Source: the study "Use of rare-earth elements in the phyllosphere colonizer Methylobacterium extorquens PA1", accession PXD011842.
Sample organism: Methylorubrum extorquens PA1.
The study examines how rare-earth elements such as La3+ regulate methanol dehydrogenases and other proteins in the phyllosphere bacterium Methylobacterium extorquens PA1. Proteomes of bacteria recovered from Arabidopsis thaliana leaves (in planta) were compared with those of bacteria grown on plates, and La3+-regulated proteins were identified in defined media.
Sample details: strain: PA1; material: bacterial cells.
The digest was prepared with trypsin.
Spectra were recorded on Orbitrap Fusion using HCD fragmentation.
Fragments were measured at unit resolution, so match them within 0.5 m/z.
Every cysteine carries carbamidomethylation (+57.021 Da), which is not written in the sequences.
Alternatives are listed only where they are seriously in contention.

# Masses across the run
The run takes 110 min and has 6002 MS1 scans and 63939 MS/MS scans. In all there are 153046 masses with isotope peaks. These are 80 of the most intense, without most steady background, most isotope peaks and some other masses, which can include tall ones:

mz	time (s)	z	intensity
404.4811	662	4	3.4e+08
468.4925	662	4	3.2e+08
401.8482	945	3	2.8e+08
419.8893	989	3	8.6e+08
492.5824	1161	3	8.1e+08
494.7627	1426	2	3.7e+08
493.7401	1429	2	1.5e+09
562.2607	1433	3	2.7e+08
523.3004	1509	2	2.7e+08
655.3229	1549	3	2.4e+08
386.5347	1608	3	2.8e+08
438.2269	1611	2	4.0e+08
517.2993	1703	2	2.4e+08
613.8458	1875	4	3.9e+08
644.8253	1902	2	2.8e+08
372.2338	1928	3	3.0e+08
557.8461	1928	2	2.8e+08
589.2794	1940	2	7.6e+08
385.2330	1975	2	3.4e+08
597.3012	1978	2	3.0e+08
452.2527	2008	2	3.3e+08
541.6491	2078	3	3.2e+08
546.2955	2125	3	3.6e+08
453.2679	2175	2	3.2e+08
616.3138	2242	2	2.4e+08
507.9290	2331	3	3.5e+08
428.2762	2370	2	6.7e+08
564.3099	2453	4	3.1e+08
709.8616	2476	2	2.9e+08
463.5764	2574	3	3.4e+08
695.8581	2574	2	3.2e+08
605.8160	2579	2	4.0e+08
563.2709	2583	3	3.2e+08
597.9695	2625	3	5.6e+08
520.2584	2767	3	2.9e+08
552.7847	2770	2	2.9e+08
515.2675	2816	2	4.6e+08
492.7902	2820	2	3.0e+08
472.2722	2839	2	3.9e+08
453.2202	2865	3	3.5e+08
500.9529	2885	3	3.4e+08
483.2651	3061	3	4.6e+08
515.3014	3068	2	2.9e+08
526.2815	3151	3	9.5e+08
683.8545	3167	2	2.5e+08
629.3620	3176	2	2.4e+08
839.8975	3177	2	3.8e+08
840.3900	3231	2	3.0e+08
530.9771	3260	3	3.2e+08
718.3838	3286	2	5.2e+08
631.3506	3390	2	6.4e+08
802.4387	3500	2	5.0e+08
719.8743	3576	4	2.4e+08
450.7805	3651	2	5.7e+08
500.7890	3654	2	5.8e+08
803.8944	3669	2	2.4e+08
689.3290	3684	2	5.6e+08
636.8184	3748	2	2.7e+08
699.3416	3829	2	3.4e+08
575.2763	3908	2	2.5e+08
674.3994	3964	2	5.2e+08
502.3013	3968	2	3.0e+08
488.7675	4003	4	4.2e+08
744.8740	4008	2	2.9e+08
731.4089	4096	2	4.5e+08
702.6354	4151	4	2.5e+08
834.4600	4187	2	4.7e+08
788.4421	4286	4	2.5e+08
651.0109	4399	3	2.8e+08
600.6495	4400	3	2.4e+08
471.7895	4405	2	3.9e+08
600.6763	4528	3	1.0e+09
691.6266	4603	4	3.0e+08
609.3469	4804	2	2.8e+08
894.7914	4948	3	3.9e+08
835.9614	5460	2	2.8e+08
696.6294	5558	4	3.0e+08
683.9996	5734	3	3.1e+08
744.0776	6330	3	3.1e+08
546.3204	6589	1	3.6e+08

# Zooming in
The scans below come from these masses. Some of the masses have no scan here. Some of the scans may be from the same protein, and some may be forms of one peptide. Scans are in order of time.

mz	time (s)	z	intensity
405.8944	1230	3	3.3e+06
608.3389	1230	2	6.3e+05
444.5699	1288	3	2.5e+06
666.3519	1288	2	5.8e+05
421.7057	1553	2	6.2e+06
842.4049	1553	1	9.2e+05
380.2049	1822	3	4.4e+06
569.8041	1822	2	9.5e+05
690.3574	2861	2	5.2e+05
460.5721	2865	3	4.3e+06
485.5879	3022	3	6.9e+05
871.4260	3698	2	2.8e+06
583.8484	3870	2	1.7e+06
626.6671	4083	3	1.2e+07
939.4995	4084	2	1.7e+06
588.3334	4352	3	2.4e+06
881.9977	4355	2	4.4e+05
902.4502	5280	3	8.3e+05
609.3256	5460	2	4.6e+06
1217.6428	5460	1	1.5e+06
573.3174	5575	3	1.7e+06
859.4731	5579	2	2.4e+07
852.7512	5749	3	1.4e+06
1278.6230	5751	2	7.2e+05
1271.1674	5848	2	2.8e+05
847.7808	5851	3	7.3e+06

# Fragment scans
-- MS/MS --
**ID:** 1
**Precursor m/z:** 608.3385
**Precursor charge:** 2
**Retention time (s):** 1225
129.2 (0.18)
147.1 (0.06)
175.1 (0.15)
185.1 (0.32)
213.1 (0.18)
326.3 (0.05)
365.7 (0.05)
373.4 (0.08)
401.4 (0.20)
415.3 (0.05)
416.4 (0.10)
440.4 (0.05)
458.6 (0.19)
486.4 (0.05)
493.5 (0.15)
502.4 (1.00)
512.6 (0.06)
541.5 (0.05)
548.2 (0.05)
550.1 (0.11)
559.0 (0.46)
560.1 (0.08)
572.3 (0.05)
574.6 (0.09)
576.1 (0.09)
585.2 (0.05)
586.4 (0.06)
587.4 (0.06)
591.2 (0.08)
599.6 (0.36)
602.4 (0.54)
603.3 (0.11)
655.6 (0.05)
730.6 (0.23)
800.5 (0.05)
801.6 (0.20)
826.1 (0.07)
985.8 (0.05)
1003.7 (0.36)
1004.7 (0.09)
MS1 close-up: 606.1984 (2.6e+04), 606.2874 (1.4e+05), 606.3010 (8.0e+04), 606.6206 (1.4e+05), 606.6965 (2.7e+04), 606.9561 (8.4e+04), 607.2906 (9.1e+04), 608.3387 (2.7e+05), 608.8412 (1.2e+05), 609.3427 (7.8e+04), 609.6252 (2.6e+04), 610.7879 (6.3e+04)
Top candidate: VLSDAKGEIQR
ID confidence: confident
Competing matches: n/a
Protein: methylmalonate-semialdehyde dehydrogenase (CoA acylating) (Mchl_1444, B7KRV9, Methylorubrum extorquens)
Assigned peaks:
175.1 → y1
185.1 → a2
213.1 → b2
365.7 → y6²⁺
401.4 → y7²⁺
415.3 → b4
416.4 → y3
486.4 → b5
493.5 → y9-H2O²⁺
502.4 → y9²⁺
550.1 → y10-H2O²⁺
559.0 → y10²⁺
586.4 → a6
599.6 → parent-H2O²⁺
602.4 → y5
603.3 → y5 M+1
730.6 → y6
800.5 → b8
801.6 → y7
985.8 → y9-H2O
1003.7 → y9
1004.7 → y9 M+1

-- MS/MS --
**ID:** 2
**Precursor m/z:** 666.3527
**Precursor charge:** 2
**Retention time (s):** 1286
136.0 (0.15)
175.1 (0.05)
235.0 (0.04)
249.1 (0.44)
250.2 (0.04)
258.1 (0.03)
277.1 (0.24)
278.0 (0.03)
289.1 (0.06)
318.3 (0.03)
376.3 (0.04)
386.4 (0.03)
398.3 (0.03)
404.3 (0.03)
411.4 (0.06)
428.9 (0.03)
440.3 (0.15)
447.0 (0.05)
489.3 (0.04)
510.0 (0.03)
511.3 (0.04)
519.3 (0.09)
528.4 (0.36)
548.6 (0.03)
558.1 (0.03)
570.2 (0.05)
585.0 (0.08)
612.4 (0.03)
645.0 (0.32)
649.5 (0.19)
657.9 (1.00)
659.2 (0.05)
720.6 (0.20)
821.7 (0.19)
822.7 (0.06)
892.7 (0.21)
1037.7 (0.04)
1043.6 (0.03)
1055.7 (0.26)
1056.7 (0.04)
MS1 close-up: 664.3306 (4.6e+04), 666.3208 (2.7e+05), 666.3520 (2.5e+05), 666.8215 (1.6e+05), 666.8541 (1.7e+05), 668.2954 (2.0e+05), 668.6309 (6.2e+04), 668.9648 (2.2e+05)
Top candidate: YIYATATSTGKR
ID confidence: confident
Competing matches: n/a
Protein: methylmalonate-semialdehyde dehydrogenase (CoA acylating) (Mchl_1444, B7KRV9, Methylorubrum extorquens)
Assigned peaks:
175.1 → y1
249.1 → a2
277.1 → b2
411.4 → y8²⁺
440.3 → b3
447.0 → y9²⁺
511.3 → b4
519.3 → y10-H2O²⁺
528.4 → y10²⁺
548.6 → y5
585.0 → y11²⁺
612.4 → b5
649.5 → y6
720.6 → y7
821.7 → y8
822.7 → y8 M+1
892.7 → y9
1037.7 → y10-H2O
1055.7 → y10
1056.7 → y10 M+1

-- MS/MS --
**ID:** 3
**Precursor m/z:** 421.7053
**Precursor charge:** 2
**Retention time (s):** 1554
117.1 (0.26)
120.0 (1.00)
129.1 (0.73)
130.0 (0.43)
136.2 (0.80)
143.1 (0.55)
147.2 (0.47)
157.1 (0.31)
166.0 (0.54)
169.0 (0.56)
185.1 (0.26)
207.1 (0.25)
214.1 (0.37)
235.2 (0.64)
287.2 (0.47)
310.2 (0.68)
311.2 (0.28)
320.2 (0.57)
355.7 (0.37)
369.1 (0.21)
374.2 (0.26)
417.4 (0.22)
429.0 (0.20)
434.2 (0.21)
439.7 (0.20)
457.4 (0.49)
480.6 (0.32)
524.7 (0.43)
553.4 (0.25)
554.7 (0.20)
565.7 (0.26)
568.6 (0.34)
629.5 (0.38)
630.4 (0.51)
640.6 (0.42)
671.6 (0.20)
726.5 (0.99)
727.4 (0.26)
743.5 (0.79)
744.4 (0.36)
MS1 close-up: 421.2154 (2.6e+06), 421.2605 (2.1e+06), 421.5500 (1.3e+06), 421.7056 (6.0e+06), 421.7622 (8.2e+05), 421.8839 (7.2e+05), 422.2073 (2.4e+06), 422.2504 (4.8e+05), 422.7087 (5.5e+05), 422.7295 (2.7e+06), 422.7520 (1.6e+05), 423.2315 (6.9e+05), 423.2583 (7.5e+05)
Top candidate: VNGDFYK
ID confidence: confident
Competing matches: n/a
Protein: Methenyltetrahydromethanopterin cyclohydrolase (mch, A0A1P8QVI0, Methylorubrum extorquens)
Assigned peaks:
120.0 → imm F
136.2 → imm Y
147.2 → y1
214.1 → b2
310.2 → y2
369.1 → b4-NH3
457.4 → y3
629.5 → y5
743.5 → y6
744.4 → y6 M+1

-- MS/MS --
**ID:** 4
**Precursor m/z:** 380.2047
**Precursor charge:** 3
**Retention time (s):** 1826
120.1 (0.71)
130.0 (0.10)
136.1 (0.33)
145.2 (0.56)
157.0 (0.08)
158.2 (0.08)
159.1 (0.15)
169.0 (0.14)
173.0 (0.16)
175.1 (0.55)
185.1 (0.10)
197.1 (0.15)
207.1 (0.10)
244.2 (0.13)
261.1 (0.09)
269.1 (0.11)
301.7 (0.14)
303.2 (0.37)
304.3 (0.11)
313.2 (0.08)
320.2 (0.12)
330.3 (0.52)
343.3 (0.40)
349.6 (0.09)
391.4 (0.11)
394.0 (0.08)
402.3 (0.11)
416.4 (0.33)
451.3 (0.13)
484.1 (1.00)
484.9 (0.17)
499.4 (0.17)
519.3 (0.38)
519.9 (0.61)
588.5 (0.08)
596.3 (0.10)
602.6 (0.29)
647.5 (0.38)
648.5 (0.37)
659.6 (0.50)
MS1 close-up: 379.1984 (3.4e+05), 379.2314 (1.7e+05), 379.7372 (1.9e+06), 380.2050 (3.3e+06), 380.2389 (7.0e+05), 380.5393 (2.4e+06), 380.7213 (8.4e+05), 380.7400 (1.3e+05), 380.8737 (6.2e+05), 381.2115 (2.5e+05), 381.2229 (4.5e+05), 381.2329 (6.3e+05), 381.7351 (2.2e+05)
Top candidate: TAYRPVFER
ID confidence: confident
Competing matches: n/a
Protein: Beta-ketoacyl-ACP synthase (KEC54_26090, A0AAX3WDR4, Methylorubrum extorquens)
Assigned peaks:
120.1 → imm F
136.1 → imm Y
145.2 → a2
157.0 → y1-H2O
158.2 → y1-NH3
173.0 → b2
175.1 → y1
402.3 → y6²⁺
451.3 → y3
484.1 → y7²⁺
519.3 → y8²⁺
647.5 → y5

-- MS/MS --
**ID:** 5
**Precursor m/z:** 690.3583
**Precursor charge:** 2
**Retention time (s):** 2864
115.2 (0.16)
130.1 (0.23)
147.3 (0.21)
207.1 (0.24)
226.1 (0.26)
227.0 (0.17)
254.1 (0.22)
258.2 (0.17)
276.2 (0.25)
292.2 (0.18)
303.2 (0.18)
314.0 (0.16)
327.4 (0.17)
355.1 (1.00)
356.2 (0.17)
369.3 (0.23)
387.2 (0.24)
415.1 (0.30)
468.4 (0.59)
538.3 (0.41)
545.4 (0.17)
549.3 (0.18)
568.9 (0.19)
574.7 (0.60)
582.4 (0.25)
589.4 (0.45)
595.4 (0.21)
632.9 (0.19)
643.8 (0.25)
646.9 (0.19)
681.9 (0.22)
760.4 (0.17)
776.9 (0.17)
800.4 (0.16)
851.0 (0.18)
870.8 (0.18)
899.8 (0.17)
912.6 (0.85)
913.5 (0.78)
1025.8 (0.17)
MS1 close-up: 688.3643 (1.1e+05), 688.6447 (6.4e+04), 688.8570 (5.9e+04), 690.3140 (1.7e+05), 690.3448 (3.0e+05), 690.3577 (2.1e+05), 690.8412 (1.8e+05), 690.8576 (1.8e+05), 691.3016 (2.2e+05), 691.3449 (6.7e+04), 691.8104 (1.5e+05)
Top candidate: PQEIPHFIDGAR
ID confidence: fairly confident
Competing matches: n/a
Protein: methylmalonate-semialdehyde dehydrogenase (CoA acylating) (Mchl_1444, B7KRV9, Methylorubrum extorquens)
Assigned peaks:
226.1 → b2
303.2 → y3
327.4 → a3
355.1 → b3
356.2 → b3 M+1
468.4 → b4
912.6 → y8
1025.8 → y9

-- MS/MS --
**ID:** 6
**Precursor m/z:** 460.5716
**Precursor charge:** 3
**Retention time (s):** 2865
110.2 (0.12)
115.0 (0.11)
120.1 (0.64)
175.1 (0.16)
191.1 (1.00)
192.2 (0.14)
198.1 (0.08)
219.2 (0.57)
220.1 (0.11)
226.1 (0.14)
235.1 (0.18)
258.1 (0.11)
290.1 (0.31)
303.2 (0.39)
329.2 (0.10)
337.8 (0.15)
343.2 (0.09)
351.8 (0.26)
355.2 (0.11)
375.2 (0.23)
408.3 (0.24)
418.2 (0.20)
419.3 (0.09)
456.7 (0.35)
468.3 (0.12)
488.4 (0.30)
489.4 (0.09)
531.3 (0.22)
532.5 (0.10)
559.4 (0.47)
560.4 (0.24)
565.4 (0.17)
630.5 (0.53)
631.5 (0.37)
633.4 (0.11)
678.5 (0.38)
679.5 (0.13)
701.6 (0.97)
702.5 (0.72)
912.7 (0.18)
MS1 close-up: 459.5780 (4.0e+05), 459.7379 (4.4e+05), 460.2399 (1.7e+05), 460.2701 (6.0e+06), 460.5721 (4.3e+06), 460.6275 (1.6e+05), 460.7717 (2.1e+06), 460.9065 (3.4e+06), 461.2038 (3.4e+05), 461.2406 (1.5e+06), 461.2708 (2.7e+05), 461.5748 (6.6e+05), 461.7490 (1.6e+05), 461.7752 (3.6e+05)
The same neutral mass as scan 5, at another charge and at about the same time. The peaks in common include scan 5's b2, b3, b4, y3 and y8.
Top candidate: PQEIPHFIDGAR
ID confidence: fairly confident
Competing matches: n/a
Protein: methylmalonate-semialdehyde dehydrogenase (CoA acylating) (Mchl_1444, B7KRV9, Methylorubrum extorquens)
Assigned peaks:
110.2 → imm H
120.1 → imm F
175.1 → y1
198.1 → a2
226.1 → b2
303.2 → y3
351.8 → b6²⁺
355.2 → b3
408.3 → y7²⁺
418.2 → y4
456.7 → y8²⁺
468.3 → b4
531.3 → y5
565.4 → b5
678.5 → y6
679.5 → y6 M+1
912.7 → y8

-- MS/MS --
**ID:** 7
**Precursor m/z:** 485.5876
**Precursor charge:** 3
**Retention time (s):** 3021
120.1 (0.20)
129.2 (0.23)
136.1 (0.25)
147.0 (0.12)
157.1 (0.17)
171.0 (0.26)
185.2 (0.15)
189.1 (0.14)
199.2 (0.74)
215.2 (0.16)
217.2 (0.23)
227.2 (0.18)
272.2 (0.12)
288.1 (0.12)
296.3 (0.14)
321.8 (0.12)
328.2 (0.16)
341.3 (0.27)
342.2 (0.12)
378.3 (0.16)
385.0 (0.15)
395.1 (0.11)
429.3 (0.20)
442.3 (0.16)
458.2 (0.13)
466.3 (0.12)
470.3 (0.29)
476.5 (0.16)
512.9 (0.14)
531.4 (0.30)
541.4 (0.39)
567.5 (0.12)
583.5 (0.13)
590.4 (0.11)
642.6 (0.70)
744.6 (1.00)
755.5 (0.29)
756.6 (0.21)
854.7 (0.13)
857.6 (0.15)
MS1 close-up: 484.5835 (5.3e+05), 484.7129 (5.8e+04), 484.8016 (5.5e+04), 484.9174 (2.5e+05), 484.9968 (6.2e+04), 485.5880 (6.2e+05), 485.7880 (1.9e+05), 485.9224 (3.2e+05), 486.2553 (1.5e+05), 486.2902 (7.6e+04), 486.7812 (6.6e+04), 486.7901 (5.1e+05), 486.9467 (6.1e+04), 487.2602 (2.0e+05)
Top candidate: TDELAAVITAEHGK
ID confidence: confident
Competing matches: n/a
Protein: methylmalonate-semialdehyde dehydrogenase (CoA acylating) (Mchl_1444, B7KRV9, Methylorubrum extorquens)
Assigned peaks:
129.2 → y1-H2O
199.2 → b2-H2O
217.2 → b2
321.8 → y6²⁺
328.2 → b3-H2O
341.3 → y3
378.3 → y7²⁺
470.3 → y4
541.4 → y5
642.6 → y6
755.5 → y7
854.7 → y8

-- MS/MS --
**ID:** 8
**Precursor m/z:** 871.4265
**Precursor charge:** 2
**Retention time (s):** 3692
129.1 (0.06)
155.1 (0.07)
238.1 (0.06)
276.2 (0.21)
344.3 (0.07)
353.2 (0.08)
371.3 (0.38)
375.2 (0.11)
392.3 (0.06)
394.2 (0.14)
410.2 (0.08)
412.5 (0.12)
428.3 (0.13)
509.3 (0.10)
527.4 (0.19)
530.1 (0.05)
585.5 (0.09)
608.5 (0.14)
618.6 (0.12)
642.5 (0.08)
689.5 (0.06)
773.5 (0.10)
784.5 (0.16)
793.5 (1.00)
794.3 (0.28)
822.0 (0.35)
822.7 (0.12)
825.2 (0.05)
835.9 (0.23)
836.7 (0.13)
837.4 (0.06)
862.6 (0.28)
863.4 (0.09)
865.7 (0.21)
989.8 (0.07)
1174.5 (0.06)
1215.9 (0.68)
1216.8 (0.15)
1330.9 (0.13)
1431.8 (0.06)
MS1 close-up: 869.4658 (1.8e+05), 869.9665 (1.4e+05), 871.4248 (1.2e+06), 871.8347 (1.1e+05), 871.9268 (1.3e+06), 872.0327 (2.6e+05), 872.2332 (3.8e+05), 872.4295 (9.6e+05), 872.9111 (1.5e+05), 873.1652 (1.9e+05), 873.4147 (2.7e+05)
Top candidate: VGPGTDPESEMGPLVTR
ID confidence: confident
Competing matches: n/a
Protein: methylmalonate-semialdehyde dehydrogenase (CoA acylating) (Mchl_1444, B7KRV9, Methylorubrum extorquens)
Assigned peaks:
129.1 → a2
276.2 → y2
375.2 → y3
394.2 → b5-H2O
412.5 → b5
509.3 → b6-H2O
527.4 → b6
585.5 → y5
608.5 → y11²⁺
642.5 → y6
773.5 → y7
784.5 → y15-H2O²⁺
793.5 → y15²⁺
822.0 → y16²⁺
862.6 → parent-H2O²⁺
989.8 → y9
1215.9 → y11
1216.8 → y11 M+1
1330.9 → y12
1431.8 → y13

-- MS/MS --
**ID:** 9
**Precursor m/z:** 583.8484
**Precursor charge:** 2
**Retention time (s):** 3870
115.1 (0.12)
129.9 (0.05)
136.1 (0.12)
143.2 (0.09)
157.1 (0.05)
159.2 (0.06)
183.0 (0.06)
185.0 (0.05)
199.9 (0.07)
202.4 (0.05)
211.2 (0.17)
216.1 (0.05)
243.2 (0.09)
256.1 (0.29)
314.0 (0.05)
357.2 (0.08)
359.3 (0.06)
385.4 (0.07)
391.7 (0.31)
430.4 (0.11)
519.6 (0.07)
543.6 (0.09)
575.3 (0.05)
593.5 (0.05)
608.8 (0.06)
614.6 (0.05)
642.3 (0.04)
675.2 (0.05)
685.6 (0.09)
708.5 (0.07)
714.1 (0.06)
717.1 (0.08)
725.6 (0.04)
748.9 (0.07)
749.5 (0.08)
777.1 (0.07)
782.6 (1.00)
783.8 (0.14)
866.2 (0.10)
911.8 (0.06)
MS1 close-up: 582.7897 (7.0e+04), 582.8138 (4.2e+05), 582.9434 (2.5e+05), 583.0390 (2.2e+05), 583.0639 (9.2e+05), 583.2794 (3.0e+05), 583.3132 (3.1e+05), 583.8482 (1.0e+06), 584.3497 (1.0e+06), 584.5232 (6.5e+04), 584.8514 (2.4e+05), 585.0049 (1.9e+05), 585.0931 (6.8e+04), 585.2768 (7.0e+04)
Top candidate: AALEPAALALAR
ID confidence: confident
Competing matches: n/a
Protein: ABC transporter related (Mchl_1559, B7KSS2, Methylorubrum extorquens)
Assigned peaks:
115.1 → a2
143.2 → b2
256.1 → b3
357.2 → a4
359.3 → y3
385.4 → b4
391.7 → y8²⁺
430.4 → y4
543.6 → y5
614.6 → y6
685.6 → y7
782.6 → y8
783.8 → y8 M+1
911.8 → y9

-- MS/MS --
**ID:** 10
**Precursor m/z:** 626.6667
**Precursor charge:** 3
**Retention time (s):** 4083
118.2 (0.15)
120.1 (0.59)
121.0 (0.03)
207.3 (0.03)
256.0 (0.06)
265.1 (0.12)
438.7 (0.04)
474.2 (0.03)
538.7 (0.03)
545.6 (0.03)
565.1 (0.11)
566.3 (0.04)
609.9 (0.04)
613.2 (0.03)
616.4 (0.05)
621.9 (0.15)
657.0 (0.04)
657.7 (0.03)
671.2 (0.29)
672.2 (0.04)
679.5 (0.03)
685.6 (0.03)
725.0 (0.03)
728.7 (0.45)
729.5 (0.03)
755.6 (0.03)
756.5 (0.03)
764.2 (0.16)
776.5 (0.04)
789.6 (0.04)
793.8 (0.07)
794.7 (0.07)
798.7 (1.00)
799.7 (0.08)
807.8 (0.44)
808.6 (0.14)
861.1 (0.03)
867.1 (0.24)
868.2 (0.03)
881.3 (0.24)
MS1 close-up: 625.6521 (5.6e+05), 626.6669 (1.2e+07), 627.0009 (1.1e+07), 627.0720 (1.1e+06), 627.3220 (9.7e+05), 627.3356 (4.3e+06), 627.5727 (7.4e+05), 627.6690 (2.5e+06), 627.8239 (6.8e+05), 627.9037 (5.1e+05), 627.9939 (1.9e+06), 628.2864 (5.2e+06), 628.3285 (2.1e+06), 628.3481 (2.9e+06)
Top candidate: SFRGGRLEPQLVDASFV
ID confidence: fairly confident
Competing matches: n/a
Protein: Methenyltetrahydromethanopterin cyclohydrolase (mch, A0A1P8QVI0, Methylorubrum extorquens)
Assigned peaks:
118.2 → y1
120.1 → imm F
265.1 → y2
565.1 → b10²⁺
671.2 → b12²⁺
728.7 → b13²⁺
764.2 → b14²⁺
798.7 → b15-H2O²⁺
807.8 → b15²⁺
881.3 → b16²⁺

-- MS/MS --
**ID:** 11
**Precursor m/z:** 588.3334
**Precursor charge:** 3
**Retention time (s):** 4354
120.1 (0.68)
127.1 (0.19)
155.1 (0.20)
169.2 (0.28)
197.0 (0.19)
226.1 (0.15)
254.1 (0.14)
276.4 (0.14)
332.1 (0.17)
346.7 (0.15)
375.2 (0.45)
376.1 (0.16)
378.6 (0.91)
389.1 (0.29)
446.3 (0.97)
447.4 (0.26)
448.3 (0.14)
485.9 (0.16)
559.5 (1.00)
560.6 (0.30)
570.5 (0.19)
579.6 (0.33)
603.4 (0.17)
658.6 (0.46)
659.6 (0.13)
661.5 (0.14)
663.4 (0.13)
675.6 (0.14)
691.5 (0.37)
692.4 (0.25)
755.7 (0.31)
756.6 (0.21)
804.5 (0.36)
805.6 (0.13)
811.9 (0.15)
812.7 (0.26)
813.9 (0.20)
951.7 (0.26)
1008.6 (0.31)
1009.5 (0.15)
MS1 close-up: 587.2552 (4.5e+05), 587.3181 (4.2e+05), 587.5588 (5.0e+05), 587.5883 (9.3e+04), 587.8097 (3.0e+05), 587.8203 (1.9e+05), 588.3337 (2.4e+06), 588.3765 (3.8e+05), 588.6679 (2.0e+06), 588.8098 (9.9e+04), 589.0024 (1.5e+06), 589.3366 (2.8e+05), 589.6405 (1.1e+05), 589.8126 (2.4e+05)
Top candidate: IYREEIFGPVLAVTR
ID confidence: confident
Competing matches: n/a
Protein: methylmalonate-semialdehyde dehydrogenase (CoA acylating) (Mchl_1444, B7KRV9, Methylorubrum extorquens)
Assigned peaks:
120.1 → imm F
276.4 → y2
375.2 → y3
376.1 → y3 M+1
378.6 → y7²⁺
446.3 → y4
447.4 → y4 M+1
559.5 → y5
560.6 → y5 M+1
658.6 → y6
663.4 → a5
691.5 → b5
755.7 → y7
804.5 → b6
805.6 → b6 M+1
812.7 → y8
951.7 → b7
1008.6 → b8
1009.5 → b8 M+1

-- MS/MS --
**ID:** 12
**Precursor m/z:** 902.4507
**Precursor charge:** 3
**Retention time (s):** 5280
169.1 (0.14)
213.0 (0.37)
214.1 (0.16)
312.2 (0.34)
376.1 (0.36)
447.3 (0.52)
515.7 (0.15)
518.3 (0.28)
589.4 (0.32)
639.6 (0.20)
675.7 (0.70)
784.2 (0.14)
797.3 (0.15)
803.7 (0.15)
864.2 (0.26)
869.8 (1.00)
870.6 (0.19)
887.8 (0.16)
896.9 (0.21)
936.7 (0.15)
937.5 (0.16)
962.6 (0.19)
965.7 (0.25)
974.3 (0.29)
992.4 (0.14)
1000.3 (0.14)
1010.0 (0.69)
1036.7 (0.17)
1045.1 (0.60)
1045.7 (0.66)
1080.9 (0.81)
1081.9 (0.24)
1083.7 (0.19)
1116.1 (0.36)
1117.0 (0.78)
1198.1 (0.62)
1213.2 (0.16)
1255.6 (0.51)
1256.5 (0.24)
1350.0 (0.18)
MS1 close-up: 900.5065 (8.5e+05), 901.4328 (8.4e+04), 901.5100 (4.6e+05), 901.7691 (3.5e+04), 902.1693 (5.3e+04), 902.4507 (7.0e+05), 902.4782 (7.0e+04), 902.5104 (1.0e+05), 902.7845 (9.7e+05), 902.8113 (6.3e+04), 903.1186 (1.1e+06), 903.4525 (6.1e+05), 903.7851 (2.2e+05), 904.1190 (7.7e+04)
Top candidate: VPDYAAAAQLINEHEFGNGTAIFTR
ID confidence: confident
Competing matches: n/a
Protein: methylmalonate-semialdehyde dehydrogenase (CoA acylating) (Mchl_1444, B7KRV9, Methylorubrum extorquens)
Assigned peaks:
169.1 → a2
312.2 → b3
518.3 → y4-H2O or a5
675.7 → y12²⁺
797.3 → y14²⁺
869.8 → y24³⁺
936.7 → y9
974.3 → y17²⁺
1000.3 → b10 or y18-H2O²⁺
1010.0 → y18²⁺
1045.1 → y19²⁺
1080.9 → y20²⁺
1083.7 → y10
1116.1 → y21²⁺
1255.6 → y23²⁺

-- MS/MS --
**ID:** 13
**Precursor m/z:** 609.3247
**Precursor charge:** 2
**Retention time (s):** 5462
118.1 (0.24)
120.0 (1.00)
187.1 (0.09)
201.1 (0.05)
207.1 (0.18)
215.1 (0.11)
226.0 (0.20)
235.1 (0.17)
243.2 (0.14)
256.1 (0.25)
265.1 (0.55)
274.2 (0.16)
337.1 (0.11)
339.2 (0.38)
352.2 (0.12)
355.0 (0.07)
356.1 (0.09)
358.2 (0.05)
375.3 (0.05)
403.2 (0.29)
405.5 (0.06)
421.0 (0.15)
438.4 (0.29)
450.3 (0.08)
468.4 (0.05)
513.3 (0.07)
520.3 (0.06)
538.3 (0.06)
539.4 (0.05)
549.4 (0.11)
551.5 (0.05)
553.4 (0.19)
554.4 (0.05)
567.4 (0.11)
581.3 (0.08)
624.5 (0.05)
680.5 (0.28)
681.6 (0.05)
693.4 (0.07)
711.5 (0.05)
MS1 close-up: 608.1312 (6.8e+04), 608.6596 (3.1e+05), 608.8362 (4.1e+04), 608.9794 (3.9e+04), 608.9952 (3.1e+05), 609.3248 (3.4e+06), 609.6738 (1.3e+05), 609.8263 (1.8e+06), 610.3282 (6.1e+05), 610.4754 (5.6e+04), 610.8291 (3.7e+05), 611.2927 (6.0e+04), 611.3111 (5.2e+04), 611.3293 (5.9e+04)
Top candidate: LEPQLVDASFV
ID confidence: confident
Competing matches: n/a
Protein: Methenyltetrahydromethanopterin cyclohydrolase (mch, A0A1P8QVI0, Methylorubrum extorquens)
Assigned peaks:
118.1 → y1
120.0 → imm F
215.1 → a2
243.2 → b2
265.1 → y2
352.2 → y3
450.3 → b4-H2O
468.4 → b4
520.3 → y5-H2O
538.3 → y5
553.4 → a5
581.3 → b5
680.5 → b6
681.6 → b6 M+1

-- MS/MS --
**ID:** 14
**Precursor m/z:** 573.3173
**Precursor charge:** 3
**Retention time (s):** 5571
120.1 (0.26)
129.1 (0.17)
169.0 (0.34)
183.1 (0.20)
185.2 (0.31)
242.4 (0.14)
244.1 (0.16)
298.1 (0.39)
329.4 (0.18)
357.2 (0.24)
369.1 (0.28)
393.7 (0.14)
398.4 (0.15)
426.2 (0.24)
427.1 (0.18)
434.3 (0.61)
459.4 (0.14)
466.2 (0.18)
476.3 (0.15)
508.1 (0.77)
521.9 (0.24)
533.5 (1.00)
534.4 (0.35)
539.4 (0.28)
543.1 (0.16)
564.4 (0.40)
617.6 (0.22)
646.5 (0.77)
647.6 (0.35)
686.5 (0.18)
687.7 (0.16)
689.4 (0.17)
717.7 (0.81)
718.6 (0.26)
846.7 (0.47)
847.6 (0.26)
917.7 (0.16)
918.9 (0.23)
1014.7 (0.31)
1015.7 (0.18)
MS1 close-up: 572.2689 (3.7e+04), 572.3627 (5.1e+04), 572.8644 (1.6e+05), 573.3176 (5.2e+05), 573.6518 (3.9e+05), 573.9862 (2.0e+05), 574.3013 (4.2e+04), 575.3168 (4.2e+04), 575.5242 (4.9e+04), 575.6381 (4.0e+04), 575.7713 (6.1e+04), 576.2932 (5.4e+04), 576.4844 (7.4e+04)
Top candidate: IDGALFSPAEAIVTSVK
ID confidence: confident
Competing matches: n/a
Protein: Methenyltetrahydromethanopterin cyclohydrolase (mch, A0A1P8QVI0, Methylorubrum extorquens)
Assigned peaks:
120.1 → imm F
329.4 → a4
357.2 → b4
434.3 → y4
459.4 → y9²⁺
508.1 → y10²⁺
533.5 → y5
534.4 → y5 M+1
617.6 → b6
646.5 → y6
647.6 → y6 M+1
686.5 → b7-H2O
717.7 → y7
718.6 → y7 M+1
846.7 → y8
847.6 → y8 M+1
917.7 → y9
1014.7 → y10
1015.7 → y10 M+1

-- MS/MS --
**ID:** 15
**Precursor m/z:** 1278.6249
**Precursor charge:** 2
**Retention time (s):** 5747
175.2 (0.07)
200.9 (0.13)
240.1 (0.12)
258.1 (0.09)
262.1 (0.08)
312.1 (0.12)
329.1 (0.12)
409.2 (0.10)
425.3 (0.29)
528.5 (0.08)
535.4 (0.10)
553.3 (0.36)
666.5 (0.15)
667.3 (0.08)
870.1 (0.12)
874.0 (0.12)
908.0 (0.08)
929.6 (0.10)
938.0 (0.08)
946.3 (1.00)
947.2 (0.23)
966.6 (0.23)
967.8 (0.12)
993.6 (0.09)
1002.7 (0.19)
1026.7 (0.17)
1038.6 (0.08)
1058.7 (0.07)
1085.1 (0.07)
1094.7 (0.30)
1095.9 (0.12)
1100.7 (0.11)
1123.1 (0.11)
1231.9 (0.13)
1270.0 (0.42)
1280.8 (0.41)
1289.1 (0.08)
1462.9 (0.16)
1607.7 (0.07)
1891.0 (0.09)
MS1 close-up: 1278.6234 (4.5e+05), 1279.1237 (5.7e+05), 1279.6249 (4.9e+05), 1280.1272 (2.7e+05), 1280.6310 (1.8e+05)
Top candidate: (pyro)-QLAEQIPSTTSADHGAPFAEIFSR
ID confidence: fairly confident
Competing matches: n/a
Protein: Methenyltetrahydromethanopterin cyclohydrolase (mch, A0A1P8QVI0, Methylorubrum extorquens)
Assigned peaks:
175.2 → y1
262.1 → y2
409.2 → y3
425.3 → b4
535.4 → b5-H2O
553.3 → b5
666.5 → b6
946.3 → y18²⁺
966.6 → y8
967.8 → y8 M+1
993.6 → y19-H2O²⁺
1002.7 → y19²⁺
1094.7 → y10
1231.9 → y11
1270.0 → parent-H2O²⁺
1462.9 → b14
1891.0 → y18

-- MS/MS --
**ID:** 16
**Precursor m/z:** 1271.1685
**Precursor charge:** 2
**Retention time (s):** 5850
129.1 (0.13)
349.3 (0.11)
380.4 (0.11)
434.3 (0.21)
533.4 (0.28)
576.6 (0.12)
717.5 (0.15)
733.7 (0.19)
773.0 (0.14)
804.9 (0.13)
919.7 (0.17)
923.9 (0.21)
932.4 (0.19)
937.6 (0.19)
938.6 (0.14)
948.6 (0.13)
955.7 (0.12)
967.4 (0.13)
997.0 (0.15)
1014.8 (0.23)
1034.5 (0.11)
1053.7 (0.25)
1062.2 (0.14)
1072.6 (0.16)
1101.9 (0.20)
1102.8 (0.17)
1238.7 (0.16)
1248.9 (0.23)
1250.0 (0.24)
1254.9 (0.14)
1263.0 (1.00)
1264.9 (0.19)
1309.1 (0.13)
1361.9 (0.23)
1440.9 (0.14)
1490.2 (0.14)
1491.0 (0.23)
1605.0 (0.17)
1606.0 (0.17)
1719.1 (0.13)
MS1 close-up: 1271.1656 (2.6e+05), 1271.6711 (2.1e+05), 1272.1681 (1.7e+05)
Compared with scan 14, this peptide measures about 823.39 Da heavier. Recurring here: scan 14's y4 and y10. Shifted by that mass: scan 14's b6 to 1440.9 (b13 here).
Top candidate: VNGDFYKIDGALFSPAEAIVTSVK
ID confidence: fairly confident
Competing matches: n/a
Protein: Methenyltetrahydromethanopterin cyclohydrolase (mch, A0A1P8QVI0, Methylorubrum extorquens)
Assigned peaks:
434.3 → y4
533.4 → b5 or y5
919.7 → b8-H2O
923.9 → y18²⁺
937.6 → b8
938.6 → b8 M+1
948.6 → b18²⁺
1014.8 → y10
1034.5 → b9-H2O
1101.9 → y11
1102.8 → y11 M+1
1248.9 → y12
1361.9 → y13
1440.9 → b13
1605.0 → y16
1606.0 → y16 M+1

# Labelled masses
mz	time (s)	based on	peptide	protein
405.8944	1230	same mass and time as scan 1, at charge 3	VLSDAKGEIQR	methylmalonate-semialdehyde dehydrogenase (CoA acylating) (B7KRV9)
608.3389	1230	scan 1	VLSDAKGEIQR	methylmalonate-semialdehyde dehydrogenase (CoA acylating) (B7KRV9)
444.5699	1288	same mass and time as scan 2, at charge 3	YIYATATSTGKR	methylmalonate-semialdehyde dehydrogenase (CoA acylating) (B7KRV9)
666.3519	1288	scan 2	YIYATATSTGKR	methylmalonate-semialdehyde dehydrogenase (CoA acylating) (B7KRV9)
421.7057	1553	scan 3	VNGDFYK	mch
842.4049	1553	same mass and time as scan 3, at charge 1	VNGDFYK	mch
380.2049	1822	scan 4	TAYRPVFER	Beta-ketoacyl-ACP synthase (A0AAX3WDR4)
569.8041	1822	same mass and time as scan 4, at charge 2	TAYRPVFER	Beta-ketoacyl-ACP synthase (A0AAX3WDR4)
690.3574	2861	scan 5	PQEIPHFIDGAR	methylmalonate-semialdehyde dehydrogenase (CoA acylating) (B7KRV9)
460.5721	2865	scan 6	PQEIPHFIDGAR	methylmalonate-semialdehyde dehydrogenase (CoA acylating) (B7KRV9)
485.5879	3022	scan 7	TDELAAVITAEHGK	methylmalonate-semialdehyde dehydrogenase (CoA acylating) (B7KRV9)
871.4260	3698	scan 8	VGPGTDPESEMGPLVTR	methylmalonate-semialdehyde dehydrogenase (CoA acylating) (B7KRV9)
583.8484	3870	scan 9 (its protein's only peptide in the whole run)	AALEPAALALAR	ABC transporter related (B7KSS2) (rests on one peptide)
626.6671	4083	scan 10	SFRGGRLEPQLVDASFV	mch
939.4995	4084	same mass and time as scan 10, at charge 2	SFRGGRLEPQLVDASFV	mch
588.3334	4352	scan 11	IYREEIFGPVLAVTR	methylmalonate-semialdehyde dehydrogenase (CoA acylating) (B7KRV9)
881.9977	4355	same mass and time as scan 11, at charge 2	IYREEIFGPVLAVTR	methylmalonate-semialdehyde dehydrogenase (CoA acylating) (B7KRV9)
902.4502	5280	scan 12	VPDYAAAAQLINEHEFGNGTAIFTR	methylmalonate-semialdehyde dehydrogenase (CoA acylating) (B7KRV9)
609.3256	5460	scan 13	LEPQLVDASFV	mch
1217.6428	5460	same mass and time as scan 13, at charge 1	LEPQLVDASFV	mch
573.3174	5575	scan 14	IDGALFSPAEAIVTSVK	mch
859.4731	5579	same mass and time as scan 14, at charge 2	IDGALFSPAEAIVTSVK	mch
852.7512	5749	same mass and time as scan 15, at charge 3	(pyro)-QLAEQIPSTTSADHGAPFAEIFSR	mch
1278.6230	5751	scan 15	(pyro)-QLAEQIPSTTSADHGAPFAEIFSR	mch
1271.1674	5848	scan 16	VNGDFYKIDGALFSPAEAIVTSVK	mch
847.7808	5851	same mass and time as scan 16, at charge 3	VNGDFYKIDGALFSPAEAIVTSVK	mch

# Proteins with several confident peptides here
- Scans 1, 2, 5, 6, 7, 8, 11 and 12: 7 peptides of methylmalonate-semialdehyde dehydrogenase (CoA acylating) (Mchl_1444, B7KRV9, Methylorubrum extorquens). These scans cover residues 2-13, 81-105, 233-244, 312-328 and 380-419 of its 499 residues.
- Scans 3, 10, 13, 14, 15 and 16: 6 peptides of Methenyltetrahydromethanopterin cyclohydrolase (mch, A0A1P8QVI0, Methylorubrum extorquens). These scans cover residues 256-303 and 307-323 of its 323 residues.